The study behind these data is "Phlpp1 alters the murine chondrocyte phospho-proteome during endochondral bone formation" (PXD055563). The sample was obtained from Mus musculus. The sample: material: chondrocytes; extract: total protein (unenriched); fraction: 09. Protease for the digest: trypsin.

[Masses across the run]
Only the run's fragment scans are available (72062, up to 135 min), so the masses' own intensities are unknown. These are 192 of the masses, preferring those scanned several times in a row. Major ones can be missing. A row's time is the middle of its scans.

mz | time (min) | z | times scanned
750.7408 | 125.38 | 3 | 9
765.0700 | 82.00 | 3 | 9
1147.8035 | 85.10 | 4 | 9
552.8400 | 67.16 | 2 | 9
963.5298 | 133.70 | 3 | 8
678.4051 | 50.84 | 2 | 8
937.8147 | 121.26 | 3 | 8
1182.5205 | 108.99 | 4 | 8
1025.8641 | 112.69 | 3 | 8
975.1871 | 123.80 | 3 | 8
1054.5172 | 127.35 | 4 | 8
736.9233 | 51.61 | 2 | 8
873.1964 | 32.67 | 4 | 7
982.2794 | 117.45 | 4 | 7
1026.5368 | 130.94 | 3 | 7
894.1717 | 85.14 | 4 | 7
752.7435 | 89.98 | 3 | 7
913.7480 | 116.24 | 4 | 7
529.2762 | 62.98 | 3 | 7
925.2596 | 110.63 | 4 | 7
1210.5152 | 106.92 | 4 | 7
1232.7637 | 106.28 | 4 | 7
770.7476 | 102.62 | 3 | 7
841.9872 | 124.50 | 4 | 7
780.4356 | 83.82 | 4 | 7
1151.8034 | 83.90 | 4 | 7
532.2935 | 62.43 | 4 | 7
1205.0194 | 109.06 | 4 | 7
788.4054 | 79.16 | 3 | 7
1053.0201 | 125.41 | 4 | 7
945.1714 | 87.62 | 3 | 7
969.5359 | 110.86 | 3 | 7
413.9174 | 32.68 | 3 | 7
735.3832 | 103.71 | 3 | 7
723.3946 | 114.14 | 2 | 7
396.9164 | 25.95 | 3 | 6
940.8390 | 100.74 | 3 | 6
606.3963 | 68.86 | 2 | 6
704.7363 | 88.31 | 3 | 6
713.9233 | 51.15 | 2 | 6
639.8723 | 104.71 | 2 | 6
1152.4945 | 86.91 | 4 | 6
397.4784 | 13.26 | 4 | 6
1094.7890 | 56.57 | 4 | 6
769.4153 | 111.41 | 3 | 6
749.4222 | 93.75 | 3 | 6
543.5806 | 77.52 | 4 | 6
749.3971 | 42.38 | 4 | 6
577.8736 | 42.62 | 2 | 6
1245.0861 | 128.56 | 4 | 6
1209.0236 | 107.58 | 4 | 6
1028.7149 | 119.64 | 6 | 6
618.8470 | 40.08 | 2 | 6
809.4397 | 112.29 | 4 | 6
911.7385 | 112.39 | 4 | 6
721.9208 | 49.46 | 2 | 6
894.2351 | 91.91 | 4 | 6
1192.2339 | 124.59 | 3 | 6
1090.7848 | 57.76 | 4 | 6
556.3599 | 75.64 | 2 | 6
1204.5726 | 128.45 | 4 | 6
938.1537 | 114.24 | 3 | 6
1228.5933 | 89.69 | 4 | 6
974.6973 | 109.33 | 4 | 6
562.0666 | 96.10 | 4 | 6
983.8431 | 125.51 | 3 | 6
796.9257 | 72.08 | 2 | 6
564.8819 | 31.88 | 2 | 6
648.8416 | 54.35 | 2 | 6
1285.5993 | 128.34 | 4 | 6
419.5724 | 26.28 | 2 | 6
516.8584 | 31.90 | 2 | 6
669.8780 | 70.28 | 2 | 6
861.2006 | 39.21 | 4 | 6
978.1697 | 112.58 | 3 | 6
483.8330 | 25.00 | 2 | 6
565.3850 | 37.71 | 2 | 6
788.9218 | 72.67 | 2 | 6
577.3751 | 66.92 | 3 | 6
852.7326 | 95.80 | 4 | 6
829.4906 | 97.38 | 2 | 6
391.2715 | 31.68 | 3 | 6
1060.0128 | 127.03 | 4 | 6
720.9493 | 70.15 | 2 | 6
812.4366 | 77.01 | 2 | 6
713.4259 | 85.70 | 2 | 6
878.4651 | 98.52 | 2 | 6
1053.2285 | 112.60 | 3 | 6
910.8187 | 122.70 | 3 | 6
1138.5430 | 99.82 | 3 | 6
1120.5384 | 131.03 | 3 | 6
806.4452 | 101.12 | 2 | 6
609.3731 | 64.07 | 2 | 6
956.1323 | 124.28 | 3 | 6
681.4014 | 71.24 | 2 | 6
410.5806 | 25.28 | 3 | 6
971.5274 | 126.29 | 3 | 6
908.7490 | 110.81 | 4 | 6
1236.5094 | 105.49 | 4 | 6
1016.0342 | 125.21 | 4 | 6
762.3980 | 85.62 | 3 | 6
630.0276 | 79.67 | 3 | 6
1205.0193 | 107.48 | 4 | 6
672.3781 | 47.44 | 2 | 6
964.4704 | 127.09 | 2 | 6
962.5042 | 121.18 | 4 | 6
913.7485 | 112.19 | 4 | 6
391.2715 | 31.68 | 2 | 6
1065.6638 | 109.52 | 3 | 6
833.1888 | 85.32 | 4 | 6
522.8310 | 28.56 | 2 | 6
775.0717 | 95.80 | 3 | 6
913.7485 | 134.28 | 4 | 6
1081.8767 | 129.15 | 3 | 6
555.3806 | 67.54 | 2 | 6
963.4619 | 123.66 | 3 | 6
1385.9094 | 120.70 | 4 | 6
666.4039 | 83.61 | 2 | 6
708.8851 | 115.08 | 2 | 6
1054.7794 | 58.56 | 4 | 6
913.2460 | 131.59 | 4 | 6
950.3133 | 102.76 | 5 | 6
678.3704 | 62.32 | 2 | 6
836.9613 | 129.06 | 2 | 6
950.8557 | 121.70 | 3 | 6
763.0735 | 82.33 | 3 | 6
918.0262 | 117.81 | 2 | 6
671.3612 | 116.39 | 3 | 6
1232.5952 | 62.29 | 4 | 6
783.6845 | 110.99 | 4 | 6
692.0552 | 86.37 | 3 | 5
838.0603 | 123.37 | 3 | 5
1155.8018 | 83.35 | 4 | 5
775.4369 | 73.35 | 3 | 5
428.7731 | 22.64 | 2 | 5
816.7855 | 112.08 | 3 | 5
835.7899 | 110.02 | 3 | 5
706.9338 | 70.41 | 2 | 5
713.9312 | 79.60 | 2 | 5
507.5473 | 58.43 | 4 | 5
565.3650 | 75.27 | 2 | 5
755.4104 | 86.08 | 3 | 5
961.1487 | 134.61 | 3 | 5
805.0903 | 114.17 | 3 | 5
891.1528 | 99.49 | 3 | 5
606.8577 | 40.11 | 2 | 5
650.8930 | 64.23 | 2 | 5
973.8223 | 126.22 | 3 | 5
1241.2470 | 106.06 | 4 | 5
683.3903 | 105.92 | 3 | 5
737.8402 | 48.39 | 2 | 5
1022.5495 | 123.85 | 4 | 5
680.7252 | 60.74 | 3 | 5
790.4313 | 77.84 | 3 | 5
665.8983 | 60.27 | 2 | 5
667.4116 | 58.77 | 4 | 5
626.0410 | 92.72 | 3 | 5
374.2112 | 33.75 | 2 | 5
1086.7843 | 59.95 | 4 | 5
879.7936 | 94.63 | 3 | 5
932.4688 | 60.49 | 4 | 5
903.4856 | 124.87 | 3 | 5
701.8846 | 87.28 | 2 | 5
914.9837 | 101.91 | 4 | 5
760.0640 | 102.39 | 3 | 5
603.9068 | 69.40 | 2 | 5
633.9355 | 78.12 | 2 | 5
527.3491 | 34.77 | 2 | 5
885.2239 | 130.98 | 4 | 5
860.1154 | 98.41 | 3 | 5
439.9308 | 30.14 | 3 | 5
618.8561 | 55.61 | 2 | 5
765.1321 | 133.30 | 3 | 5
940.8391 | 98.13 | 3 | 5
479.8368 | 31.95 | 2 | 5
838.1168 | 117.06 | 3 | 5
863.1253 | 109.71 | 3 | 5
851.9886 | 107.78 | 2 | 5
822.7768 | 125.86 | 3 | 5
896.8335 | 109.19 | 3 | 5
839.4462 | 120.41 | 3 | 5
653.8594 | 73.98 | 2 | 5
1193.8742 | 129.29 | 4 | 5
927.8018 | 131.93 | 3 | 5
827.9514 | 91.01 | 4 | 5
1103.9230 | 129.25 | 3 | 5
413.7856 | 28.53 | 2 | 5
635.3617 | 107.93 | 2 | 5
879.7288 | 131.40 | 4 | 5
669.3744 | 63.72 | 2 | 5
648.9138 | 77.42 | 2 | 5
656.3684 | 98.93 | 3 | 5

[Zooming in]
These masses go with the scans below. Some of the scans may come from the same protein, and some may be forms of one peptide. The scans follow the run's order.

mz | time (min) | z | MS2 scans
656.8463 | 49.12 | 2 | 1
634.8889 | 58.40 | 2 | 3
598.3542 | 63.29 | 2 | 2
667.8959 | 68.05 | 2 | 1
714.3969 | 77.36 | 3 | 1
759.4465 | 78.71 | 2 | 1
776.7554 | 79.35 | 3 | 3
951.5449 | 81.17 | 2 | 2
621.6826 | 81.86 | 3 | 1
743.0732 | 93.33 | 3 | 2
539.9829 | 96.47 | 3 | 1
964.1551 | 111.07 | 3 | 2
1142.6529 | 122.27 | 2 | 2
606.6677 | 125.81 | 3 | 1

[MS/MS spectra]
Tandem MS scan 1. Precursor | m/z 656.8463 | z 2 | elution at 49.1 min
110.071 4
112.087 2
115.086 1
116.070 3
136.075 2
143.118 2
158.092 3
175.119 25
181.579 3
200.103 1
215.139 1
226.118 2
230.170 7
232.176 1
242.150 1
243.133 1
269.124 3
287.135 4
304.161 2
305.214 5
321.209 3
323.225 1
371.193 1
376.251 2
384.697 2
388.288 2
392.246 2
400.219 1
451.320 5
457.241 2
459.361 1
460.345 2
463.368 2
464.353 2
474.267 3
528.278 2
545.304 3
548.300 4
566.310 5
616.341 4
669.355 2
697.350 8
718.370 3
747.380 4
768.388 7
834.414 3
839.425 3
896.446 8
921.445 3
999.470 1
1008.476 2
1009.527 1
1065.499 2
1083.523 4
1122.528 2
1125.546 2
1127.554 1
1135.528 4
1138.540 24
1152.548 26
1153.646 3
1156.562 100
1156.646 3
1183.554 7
Fragment assignments:
| m/z | ion |
|---|---|
| 175.12 | y(1) +R |
| 304.16 | y(2) +E |
| 474.27 | y(4) +GL |
| 545.30 | y(5) +A |
| 616.34 | y(6) +A |
| 747.38 | y(7) +M |
| 834.41 | y(8) +S |
| 921.45 | y(9) +S |
| 392.25 | b(1) +[TMTpro]-S |
| 566.31 | b(3) +SS |
| 697.35 | b(4) +M |
| 768.39 | b(5) +A |
| 839.43 | b(6) +A |
| 896.45 | b(7) +G |
| 1009.53 | b(8) +L |
| 158.09 | y(1)-NH3 |
| 287.14 | y(2)-NH3 |
| 400.22 | y(3)-NH3 |
| 457.24 | y(4)-NH3 |
| 528.28 | y(5)-NH3 |
| 548.30 | b(3)-H2O |
| 669.36 | a(4) |
| 200.10 | internal-AAG |
| 242.15 | internal-AGL |
| 371.19 | internal-AGLE |
| 112.09 | Imm-R-NH3 |
| 305.21 | tag ion |
Top candidate: [TMTpro]-SSSMAAGLER
Certainty: 99%
Alternatives: n/a
From: BAR/IMD domain-containing adapter protein 2 (Baiap2, Q8BKX1)

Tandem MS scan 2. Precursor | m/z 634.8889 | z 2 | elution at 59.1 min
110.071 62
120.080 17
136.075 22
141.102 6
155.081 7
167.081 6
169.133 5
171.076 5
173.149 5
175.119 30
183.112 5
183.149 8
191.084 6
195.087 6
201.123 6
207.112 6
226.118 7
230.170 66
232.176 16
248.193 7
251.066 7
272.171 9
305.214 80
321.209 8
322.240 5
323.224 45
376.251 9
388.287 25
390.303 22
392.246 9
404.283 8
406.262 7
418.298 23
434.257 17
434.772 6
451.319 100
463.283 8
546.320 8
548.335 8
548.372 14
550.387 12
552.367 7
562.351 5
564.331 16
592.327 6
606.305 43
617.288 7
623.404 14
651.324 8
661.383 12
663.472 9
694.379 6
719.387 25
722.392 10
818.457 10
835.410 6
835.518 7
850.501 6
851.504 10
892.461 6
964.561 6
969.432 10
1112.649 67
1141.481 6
Fragment assignments: no assignments
Top candidate: no reliable match

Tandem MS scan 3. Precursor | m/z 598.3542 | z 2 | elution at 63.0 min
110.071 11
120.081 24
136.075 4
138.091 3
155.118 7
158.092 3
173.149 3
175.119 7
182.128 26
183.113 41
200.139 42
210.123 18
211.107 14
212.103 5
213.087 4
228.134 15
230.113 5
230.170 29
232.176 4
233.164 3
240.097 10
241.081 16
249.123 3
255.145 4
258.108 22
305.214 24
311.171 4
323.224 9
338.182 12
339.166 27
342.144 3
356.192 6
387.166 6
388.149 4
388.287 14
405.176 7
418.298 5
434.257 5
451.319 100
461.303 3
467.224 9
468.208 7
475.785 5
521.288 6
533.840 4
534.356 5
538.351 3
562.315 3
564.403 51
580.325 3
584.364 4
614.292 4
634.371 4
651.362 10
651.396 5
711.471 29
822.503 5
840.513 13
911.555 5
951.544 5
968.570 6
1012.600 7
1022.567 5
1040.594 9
Fragment assignments:
| m/z | ion |
|---|---|
| 451.32 | y(1) +K[TMTpro] |
| 564.40 | y(2) +L |
| 711.47 | y(3) +F |
| 840.51 | y(4) +E |
| 968.57 | y(5) +Q |
| 228.13 | b(2) +QV |
| 356.19 | b(3) +Q |
| 822.50 | y(4)-H2O |
| 951.54 | y(5)-NH3 |
| 475.79 | y(5)-H2O²⁺ |
| 210.12 | b(2)-H2O |
| 211.11 | b(2)-NH3 |
| 338.18 | b(3)-H2O |
| 339.17 | b(3)-NH3 |
| 467.22 | b(4)-H2O |
| 468.21 | b(4)-NH3 |
| 614.29 | b(5)-H2O |
| 200.14 | a(2) |
| 230.11 | internal-QE-CO |
| 240.10 | internal-QE-H2O |
| 258.11 | internal-QE |
| 387.17 | internal-QEF-H2O |
| 405.18 | internal-QEF |
| 120.08 | Imm-F |
| 305.21 | tag ion |
Top candidate: QVQEFLK[TMTpro]
Certainty: 99%
Alternatives: n/a
From: Protein disulfide-isomerase A4 (Pdia4, P08003)

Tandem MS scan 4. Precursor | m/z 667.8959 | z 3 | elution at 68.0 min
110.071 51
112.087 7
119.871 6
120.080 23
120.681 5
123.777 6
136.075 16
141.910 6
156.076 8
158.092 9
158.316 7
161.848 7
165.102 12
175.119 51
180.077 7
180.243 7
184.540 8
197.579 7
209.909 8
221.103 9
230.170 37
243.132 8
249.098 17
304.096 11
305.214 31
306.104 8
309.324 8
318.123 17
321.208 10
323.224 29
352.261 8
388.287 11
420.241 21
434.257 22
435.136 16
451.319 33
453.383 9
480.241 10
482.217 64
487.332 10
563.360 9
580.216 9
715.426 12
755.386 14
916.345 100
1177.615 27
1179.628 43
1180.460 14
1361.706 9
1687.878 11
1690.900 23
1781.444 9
Fragment assignments: no assignments
Top candidate: unassigned

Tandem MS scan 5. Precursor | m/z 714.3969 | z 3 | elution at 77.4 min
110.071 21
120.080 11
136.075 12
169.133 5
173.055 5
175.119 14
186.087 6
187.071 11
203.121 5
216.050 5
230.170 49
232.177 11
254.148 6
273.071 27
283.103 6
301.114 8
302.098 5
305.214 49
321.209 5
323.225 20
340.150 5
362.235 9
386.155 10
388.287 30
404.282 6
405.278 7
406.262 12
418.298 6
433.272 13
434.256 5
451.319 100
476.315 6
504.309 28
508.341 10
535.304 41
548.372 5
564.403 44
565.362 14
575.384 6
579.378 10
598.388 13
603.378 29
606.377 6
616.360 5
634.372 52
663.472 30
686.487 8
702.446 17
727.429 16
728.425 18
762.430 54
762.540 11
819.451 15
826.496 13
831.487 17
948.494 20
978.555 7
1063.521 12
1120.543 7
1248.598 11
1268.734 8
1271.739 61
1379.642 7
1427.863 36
Fragment assignments:
| m/z | ion |
|---|---|
| 451.32 | y(1) +K[TMTpro] |
| 564.40 | y(2) +I |
| 663.47 | y(3) +V |
| 762.54 | y(4) +V |
| 406.26 | b(1) +[TMTpro]-T |
| 535.30 | b(2) +E |
| 634.37 | b(3) +V |
| 762.43 | b(4) +Q |
| 819.45 | b(5) +G |
| 948.49 | b(6) +E |
| 1063.52 | b(7) +D |
| 1120.54 | b(8) +G |
| 1248.60 | b(9) +Q |
| 1379.64 | b(10) +M |
| 616.36 | b(3)-H2O |
| 606.38 | a(3) |
| 301.11 | internal-DGQ |
| 302.10 | internal-GED |
| 305.21 | tag ion |
Top candidate: [TMTpro]-TEVQGEDGQMVVIK[TMTpro]
Certainty: 99%
Alternatives: n/a
From: DNA-directed RNA polymerase III subunit RPC4 (Polr3d, Q91WD1)

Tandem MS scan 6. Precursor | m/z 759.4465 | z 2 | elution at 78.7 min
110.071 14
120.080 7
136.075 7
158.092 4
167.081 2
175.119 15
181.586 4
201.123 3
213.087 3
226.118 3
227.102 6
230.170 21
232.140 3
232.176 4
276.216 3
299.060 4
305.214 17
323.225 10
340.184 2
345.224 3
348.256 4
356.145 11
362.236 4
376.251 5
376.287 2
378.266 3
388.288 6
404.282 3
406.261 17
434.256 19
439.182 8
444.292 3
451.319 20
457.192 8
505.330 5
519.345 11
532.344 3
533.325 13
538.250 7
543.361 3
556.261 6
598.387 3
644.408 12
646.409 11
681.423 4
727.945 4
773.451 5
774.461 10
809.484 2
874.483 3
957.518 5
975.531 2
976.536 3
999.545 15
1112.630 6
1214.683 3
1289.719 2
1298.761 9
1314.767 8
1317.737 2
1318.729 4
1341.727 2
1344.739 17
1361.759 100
Fragment assignments:
| m/z | ion |
|---|---|
| 175.12 | y(1) +R |
| 232.14 | y(2) +G |
| 345.22 | y(3) +I |
| 444.29 | y(4) +V |
| 543.36 | y(5) +V |
| 644.41 | y(6) +T |
| 773.45 | y(7) +E |
| 999.55 | y(9) +PE |
| 1112.63 | y(10) +L |
| 406.26 | b(1) +[TMTpro]-T |
| 519.35 | b(2) +L |
| 874.48 | b(5) +PEE |
| 975.53 | b(6) +T |
| 158.09 | y(1)-NH3 |
| 598.39 | b(3)-H2O |
| 957.52 | b(6)-H2O |
| 378.27 | a(1) |
| 340.18 | internal-LPE |
| 356.15 | internal-PEE |
| 457.19 | internal-PEET |
| 556.26 | internal-PEETV |
| 305.21 | tag ion |
| 976.54 | b(6)+i |
Top candidate: [TMTpro]-TLPEETVVIGR
Certainty: 99%
Alternatives: n/a
From: F-box only protein 6 (Fbxo6, Q9QZN4)

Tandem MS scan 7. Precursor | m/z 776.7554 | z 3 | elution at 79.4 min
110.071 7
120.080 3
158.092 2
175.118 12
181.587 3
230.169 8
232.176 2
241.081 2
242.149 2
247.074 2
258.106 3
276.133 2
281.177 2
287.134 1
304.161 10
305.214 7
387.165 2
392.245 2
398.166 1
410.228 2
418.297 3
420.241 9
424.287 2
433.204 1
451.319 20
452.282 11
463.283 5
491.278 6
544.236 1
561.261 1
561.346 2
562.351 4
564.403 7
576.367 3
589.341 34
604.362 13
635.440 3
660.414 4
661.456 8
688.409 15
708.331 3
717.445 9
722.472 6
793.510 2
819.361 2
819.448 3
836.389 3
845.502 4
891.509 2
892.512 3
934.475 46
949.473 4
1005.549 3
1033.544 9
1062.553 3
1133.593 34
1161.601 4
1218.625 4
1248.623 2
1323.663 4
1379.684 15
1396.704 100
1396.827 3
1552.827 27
Fragment assignments:
| m/z | ion |
|---|---|
| 451.32 | y(1) +K[TMTpro] |
| 564.40 | y(2) +I |
| 635.44 | y(3) +A |
| 722.47 | y(4) +S |
| 793.51 | y(5) +A |
| 452.28 | b(1) +[TMTpro]-F |
| 589.34 | b(2) +H |
| 688.41 | b(3) +V |
| 819.45 | b(4) +M |
| 410.23 | b(4)²⁺ |
| 934.48 | b(5) +D |
| 1033.54 | b(6) +V |
| 1161.60 | b(7) +Q |
| 1218.63 | b(8) +G |
| 424.29 | a(1) |
| 561.35 | a(2) |
| 660.41 | a(3) |
| 1005.55 | a(6) |
| 110.07 | Imm-H |
| 120.08 | Imm-F |
| 305.21 | tag ion |
Top candidate: [TMTpro]-FHVMDVQGSTEASAIK[TMTpro]
Certainty: 99%
Alternatives: n/a
From: Protein disulfide-isomerase A4 (Pdia4, P08003)
Likely interfering peptide: [TMTpro]-DALIQFQEER/2 at m/z 776.92, with y(1) 175.12, y(2) 304.16, y(3) 433.20, b(2) 491.28, y(4) 561.26, b(3) 604.36, y(5) 708.33, b(4) 717.45, y(6) 836.39, b(5) 845.50, y(7) 949.47, y(8) 1062.55, y(9) 1133.59

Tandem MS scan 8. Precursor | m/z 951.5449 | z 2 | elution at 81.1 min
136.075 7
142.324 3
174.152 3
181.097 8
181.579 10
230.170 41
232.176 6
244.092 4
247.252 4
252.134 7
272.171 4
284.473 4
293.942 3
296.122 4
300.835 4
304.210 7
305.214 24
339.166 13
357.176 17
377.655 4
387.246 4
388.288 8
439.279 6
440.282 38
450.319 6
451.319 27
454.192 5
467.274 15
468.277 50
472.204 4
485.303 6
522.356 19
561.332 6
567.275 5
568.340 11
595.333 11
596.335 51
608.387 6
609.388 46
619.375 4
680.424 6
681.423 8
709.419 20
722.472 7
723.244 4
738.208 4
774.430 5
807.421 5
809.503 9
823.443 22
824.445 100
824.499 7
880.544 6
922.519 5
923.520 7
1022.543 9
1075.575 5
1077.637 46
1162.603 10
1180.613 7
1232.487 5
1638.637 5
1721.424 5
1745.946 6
Fragment assignments:
| m/z | ion |
|---|---|
| 451.32 | y(1) +K[TMTpro] |
| 522.36 | y(2) +A |
| 609.39 | y(3) +S |
| 722.47 | y(4) +I |
| 809.50 | y(5) +S |
| 880.54 | y(6) +A |
| 468.28 | b(1) +[TMTpro]-Y |
| 596.34 | b(2) +Q |
| 709.42 | b(3) +L |
| 824.45 | b(4) +D |
| 1022.54 | b(6) +PT |
| 1180.61 | b(8) +AS |
| 807.42 | b(4)-NH3 |
| 1075.58 | b(7)-H2O |
| 1162.60 | b(8)-H2O |
| 440.28 | a(1) |
| 568.34 | a(2) |
| 681.42 | a(3) |
| 357.18 | internal-QLD |
| 136.08 | Imm-Y |
| 305.21 | tag ion |
Top candidate: [TMTpro]-YQLDPTASISAK[TMTpro]
Certainty: 99%
Alternatives: n/a
From: Non-selective voltage-gated ion channel VDAC2 (Vdac2, Q60930)

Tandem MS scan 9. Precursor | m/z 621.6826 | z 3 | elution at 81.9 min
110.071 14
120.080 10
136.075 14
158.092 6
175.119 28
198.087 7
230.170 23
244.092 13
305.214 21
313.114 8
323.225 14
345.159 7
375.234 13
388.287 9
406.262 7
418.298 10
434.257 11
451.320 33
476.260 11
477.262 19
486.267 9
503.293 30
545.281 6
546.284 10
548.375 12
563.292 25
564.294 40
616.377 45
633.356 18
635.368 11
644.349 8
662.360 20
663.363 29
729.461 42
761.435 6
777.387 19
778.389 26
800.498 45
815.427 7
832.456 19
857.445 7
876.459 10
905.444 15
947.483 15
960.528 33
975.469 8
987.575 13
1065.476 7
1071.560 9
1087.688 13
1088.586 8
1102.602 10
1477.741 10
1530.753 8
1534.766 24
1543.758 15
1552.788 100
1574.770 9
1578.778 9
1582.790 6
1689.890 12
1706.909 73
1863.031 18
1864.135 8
Fragment assignments: no assignments
Top candidate: not identified

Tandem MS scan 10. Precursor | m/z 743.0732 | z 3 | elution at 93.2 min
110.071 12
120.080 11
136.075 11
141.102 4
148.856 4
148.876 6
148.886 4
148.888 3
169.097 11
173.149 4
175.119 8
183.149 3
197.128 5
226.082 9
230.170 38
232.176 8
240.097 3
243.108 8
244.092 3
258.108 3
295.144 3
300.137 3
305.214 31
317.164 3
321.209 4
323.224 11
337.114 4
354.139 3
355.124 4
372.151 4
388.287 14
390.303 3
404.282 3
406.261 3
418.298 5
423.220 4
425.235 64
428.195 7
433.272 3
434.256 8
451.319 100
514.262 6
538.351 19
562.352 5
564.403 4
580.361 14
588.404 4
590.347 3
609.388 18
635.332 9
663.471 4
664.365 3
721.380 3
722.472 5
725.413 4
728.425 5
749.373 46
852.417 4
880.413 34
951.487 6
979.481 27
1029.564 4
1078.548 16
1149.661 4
Fragment assignments:
| m/z | ion |
|---|---|
| 451.32 | y(1) +K[TMTpro] |
| 538.35 | y(2) +S |
| 609.39 | y(3) +A |
| 722.47 | y(4) +L |
| 1149.66 | y(8) |
| 434.26 | b(1) +[TMTpro]-E |
| 635.33 | b(3) +SN |
| 749.37 | b(4) +N |
| 880.41 | b(5) +M |
| 979.48 | b(6) +V |
| 1078.55 | b(7) +V |
| 406.26 | a(1) |
| 721.38 | a(4) |
| 852.42 | a(5) |
| 951.49 | a(6) |
| 141.10 | internal-PA-CO |
| 169.10 | internal-PA |
| 197.13 | internal-VP |
| 300.14 | internal-PAM |
| 428.20 | internal-PAMQ |
| 305.21 | tag ion |
Top candidate: [TMTpro]-ESNNMVVPAMQLASK[TMTpro]
Certainty: 99%
Alternatives: n/a
From: MAU2 chromatid cohesion factor homolog (Mau2, Q9D2X5)

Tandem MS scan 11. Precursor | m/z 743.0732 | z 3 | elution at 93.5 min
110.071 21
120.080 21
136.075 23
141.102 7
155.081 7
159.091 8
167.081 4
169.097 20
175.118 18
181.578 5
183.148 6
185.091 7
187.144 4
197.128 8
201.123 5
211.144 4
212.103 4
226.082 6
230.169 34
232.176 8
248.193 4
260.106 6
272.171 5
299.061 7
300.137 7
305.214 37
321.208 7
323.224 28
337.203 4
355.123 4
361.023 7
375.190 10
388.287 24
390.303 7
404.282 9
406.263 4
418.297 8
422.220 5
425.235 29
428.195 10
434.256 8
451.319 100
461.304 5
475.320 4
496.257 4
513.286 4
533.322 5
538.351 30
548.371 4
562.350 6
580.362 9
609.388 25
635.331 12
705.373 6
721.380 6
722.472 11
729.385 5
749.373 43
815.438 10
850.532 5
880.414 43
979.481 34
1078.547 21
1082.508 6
Same precursor as scan 10 and at about the same time. Recurring here: scan 10's b(4), b(5), b(6), b(7), y(1), y(2), y(3) and y(4).
Fragment assignments:
| m/z | ion |
|---|---|
| 451.32 | y(1) +K[TMTpro] |
| 538.35 | y(2) +S |
| 609.39 | y(3) +A |
| 722.47 | y(4) +L |
| 850.53 | y(5) +Q |
| 434.26 | b(1) +[TMTpro]-E |
| 635.33 | b(3) +SN |
| 749.37 | b(4) +N |
| 880.41 | b(5) +M |
| 979.48 | b(6) +V |
| 1078.55 | b(7) +V |
| 406.26 | a(1) |
| 721.38 | a(4) |
| 300.14 | internal-PAM |
| 428.20 | internal-PAMQ |
| 305.21 | tag ion |
Top candidate: [TMTpro]-ESNNMVVPAMQLASK[TMTpro]
Certainty: 99%
Alternatives: n/a
From: MAU2 chromatid cohesion factor homolog (Mau2, Q9D2X5)

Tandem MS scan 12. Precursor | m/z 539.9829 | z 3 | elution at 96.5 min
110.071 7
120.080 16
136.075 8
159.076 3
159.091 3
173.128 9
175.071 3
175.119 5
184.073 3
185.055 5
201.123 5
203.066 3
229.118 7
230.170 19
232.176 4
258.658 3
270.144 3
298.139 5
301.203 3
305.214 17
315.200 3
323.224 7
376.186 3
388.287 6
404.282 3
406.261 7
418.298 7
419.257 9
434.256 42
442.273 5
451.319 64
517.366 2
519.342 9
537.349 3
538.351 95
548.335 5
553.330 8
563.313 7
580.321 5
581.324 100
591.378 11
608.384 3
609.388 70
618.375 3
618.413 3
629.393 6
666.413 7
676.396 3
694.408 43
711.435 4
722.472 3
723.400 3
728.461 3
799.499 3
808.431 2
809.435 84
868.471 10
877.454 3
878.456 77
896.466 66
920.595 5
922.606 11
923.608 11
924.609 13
Fragment assignments:
| m/z | ion |
|---|---|
| 451.32 | y(1) +K[TMTpro] |
| 538.35 | y(2) +S |
| 609.39 | y(3) +A |
| 722.47 | y(4) +L |
| 434.26 | b(1) +[TMTpro]-E |
| 581.32 | b(2) +F |
| 694.41 | b(3) +L |
| 809.44 | b(4) +D |
| 896.47 | b(5) +S |
| 591.38 | y(3)-H2O |
| 563.31 | b(2)-H2O |
| 676.40 | b(3)-H2O |
| 878.46 | b(5)-H2O |
| 406.26 | a(1) |
| 553.33 | a(2) |
| 666.41 | a(3) |
| 868.47 | a(5) |
| 159.08 | internal-AS |
| 173.13 | internal-SL-CO |
| 175.07 | internal-DS-CO |
| 185.06 | internal-DS-H2O |
| 201.12 | internal-SL |
| 203.07 | internal-DS |
| 229.12 | internal-LD |
| 376.19 | internal-FLD |
| 120.08 | Imm-F |
| 305.21 | tag ion |
Top candidate: [TMTpro]-EFLDSLASK[TMTpro]
Certainty: 99%
Alternatives: n/a
From: Transcriptional regulator QRICH1 (Qrich1, Q3UA37)

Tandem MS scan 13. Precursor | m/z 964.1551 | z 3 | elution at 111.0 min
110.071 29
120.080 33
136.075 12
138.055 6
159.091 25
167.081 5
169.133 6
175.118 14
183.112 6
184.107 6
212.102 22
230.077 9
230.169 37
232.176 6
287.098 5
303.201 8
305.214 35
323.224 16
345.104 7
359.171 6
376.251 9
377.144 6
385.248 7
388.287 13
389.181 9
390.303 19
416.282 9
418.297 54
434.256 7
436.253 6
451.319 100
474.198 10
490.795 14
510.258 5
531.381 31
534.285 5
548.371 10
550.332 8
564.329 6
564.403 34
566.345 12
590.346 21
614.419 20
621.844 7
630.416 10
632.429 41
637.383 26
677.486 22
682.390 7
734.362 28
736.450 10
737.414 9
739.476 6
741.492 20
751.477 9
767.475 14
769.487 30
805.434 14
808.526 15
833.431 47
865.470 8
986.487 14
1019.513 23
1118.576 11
Fragment assignments:
| m/z | ion |
|---|---|
| 451.32 | y(1) +K[TMTpro] |
| 566.35 | y(2) +D |
| 637.38 | y(3) +A |
| 736.45 | y(4) +V |
| 434.26 | b(1) +[TMTpro]-E |
| 734.36 | b(4) +ENG |
| 833.43 | b(5) +V |
| 1019.51 | b(6) +W |
| 1118.58 | b(7) +V |
| 805.43 | a(5) |
| 287.10 | internal-NDG |
| 377.14 | internal-NFD |
| 120.08 | Imm-F |
| 159.09 | Imm-W |
| 305.21 | tag ion |
Top candidate: [TMTpro]-EENGVWVLNDGNFDNFVADK[TMTpro]
Certainty: 90%
Alternatives: n/a
From: Protein disulfide-isomerase A4 (Pdia4, P08003)

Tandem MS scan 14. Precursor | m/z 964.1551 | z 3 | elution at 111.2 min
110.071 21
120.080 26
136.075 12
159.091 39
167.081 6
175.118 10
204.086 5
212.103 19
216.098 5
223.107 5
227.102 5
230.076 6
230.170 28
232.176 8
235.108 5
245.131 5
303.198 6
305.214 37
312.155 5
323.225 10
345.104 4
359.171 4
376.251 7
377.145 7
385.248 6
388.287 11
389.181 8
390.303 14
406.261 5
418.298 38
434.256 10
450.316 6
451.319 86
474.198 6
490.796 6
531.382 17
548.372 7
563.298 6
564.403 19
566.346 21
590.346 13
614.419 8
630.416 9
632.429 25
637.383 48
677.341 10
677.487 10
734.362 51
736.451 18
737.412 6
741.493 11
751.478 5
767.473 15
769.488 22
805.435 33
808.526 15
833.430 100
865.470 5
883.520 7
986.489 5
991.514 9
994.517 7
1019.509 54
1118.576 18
Same precursor as scan 13 and at about the same time. Shared peaks include scan 13's b(4), b(5), b(6), b(7), y(1), y(2), y(3) and y(4).
Fragment assignments:
| m/z | ion |
|---|---|
| 451.32 | y(1) +K[TMTpro] |
| 566.35 | y(2) +D |
| 637.38 | y(3) +A |
| 736.45 | y(4) +V |
| 883.52 | y(5) +F |
| 434.26 | b(1) +[TMTpro]-E |
| 563.30 | b(2) +E |
| 677.34 | b(3) +N |
| 734.36 | b(4) +G |
| 833.43 | b(5) +V |
| 1019.51 | b(6) +W |
| 1118.58 | b(7) +V |
| 406.26 | a(1) |
| 805.44 | a(5) |
| 991.51 | a(6) |
| 230.08 | internal-ND |
| 377.15 | internal-NFD |
| 120.08 | Imm-F |
| 159.09 | Imm-W |
| 305.21 | tag ion |
Top candidate: [TMTpro]-EENGVWVLNDGNFDNFVADK[TMTpro]
Certainty: 99%
Alternatives: n/a
From: Protein disulfide-isomerase A4 (Pdia4, P08003)

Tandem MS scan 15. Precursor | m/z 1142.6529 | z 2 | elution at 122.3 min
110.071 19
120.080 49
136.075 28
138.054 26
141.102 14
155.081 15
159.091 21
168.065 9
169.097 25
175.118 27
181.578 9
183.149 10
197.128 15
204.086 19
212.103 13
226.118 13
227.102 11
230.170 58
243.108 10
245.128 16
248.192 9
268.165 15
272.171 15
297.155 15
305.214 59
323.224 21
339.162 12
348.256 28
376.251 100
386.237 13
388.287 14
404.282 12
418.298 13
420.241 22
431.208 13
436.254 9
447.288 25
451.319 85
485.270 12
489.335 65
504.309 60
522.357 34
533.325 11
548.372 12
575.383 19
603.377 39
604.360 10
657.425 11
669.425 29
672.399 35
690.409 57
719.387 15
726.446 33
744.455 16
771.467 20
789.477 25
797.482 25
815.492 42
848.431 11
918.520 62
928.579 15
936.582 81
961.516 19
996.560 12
Fragment assignments:
| m/z | ion |
|---|---|
| 451.32 | y(1) +K[TMTpro] |
| 522.36 | y(2) +A |
| 669.43 | y(3) +F |
| 936.58 | y(6) +PGL |
| 376.25 | b(1) +[TMTpro]-A |
| 447.29 | b(2) +A |
| 504.31 | b(3) +G |
| 603.38 | b(4) +V |
| 690.41 | b(5) +S |
| 789.48 | b(6) +V |
| 918.52 | b(7) +E |
| 672.40 | b(5)-H2O |
| 771.47 | b(6)-H2O |
| 348.26 | a(1) |
| 575.38 | a(4) |
| 155.08 | internal-PG |
| 227.10 | internal-EP |
| 245.13 | internal-PF |
| 268.17 | internal-PGL |
| 431.21 | internal-PFW |
| 120.08 | Imm-F |
| 159.09 | Imm-W |
| 305.21 | tag ion |
Top candidate: [TMTpro]-AAGVSVEPFWPGLFAK[TMTpro]
Certainty: 98%
Alternatives: n/a
From: Large ribosomal subunit protein P1 (Rplp1, P47955)

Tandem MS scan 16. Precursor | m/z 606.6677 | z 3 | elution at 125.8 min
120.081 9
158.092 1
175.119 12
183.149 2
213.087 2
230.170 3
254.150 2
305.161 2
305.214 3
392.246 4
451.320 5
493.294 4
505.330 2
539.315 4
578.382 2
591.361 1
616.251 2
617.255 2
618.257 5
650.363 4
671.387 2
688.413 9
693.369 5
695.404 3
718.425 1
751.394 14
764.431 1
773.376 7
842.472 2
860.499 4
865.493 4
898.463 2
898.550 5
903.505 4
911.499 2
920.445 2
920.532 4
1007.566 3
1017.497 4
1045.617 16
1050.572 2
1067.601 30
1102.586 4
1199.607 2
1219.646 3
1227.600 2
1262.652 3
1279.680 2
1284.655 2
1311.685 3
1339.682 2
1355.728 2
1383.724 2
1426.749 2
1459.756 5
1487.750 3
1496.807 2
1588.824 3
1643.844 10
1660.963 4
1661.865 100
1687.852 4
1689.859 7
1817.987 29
Fragment assignments:
| m/z | ion |
|---|---|
| 175.12 | y(1) +R |
| 591.36 | y(5) |
| 688.41 | y(6) +P |
| 898.55 | y(8) +PI |
| 1045.62 | y(9) +F |
| 1279.68 | y(11) +PD[Cation:Na] |
| 1426.75 | y(12) +F |
| 392.25 | b(1) +[TMTpro]-S |
| 539.32 | b(2) +F |
| 773.38 | b(4) +PD[Cation:Na] |
| 920.45 | b(5) +F |
| 1017.50 | b(6) +P |
| 1284.66 | b(9) +IPG |
| 1383.72 | b(10) +V |
| 1496.81 | b(11) +L |
| 158.09 | y(1)-NH3 |
| 305.16 | y(2)-NH3 |
| 671.39 | y(6)-NH3 |
| 1262.65 | y(11)-NH3 |
| 1355.73 | a(10) |
| 1817.99 | p |
| 254.15 | internal-PGV |
| 120.08 | Imm-F |
| 305.21 | tag ion |
Top candidate: [TMTpro]-SFPDFPIPGVLFR plus a sodium ion in place of a proton (+21.982 Da), site not determined
Certainty: 90%
Alternatives: n/a
From: Adenine phosphoribosyltransferase (Aprt, P08030)

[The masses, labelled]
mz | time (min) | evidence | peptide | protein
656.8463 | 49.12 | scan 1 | [TMTpro]-SSSMAAGLER | Baiap2
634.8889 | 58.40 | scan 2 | not assigned | -
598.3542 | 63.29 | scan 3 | QVQEFLK[TMTpro] | Pdia4
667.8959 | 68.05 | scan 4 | not assigned | -
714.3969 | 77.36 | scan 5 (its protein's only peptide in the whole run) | [TMTpro]-TEVQGEDGQMVVIK[TMTpro] | Polr3d (rests on one peptide)
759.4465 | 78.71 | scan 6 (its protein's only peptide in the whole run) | [TMTpro]-TLPEETVVIGR | Fbxo6 (rests on one peptide)
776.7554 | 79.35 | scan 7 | [TMTpro]-FHVMDVQGSTEASAIK[TMTpro] | Pdia4
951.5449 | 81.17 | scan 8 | [TMTpro]-YQLDPTASISAK[TMTpro] | Vdac2
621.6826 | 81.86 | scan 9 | not assigned | -
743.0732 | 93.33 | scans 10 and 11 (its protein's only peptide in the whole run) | [TMTpro]-ESNNMVVPAMQLASK[TMTpro] | Mau2 (rests on one peptide)
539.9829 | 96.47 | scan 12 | [TMTpro]-EFLDSLASK[TMTpro] | Qrich1
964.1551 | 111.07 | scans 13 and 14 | [TMTpro]-EENGVWVLNDGNFDNFVADK[TMTpro] | Pdia4
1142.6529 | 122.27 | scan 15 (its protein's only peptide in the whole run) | [TMTpro]-AAGVSVEPFWPGLFAK[TMTpro] | Rplp1 (rests on one peptide)
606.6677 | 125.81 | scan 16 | [TMTpro]-SFPDFPIPGVLFR with a sodium ion in place of a proton (+21.982 Da) (unlocalised) | Aprt

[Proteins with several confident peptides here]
- Scans 3, 7, 13 and 14: 3 peptides of Protein disulfide-isomerase A4 (Pdia4, P08003). These scans cover residues 53-72, 288-294 and 364-379 of its 638 residues.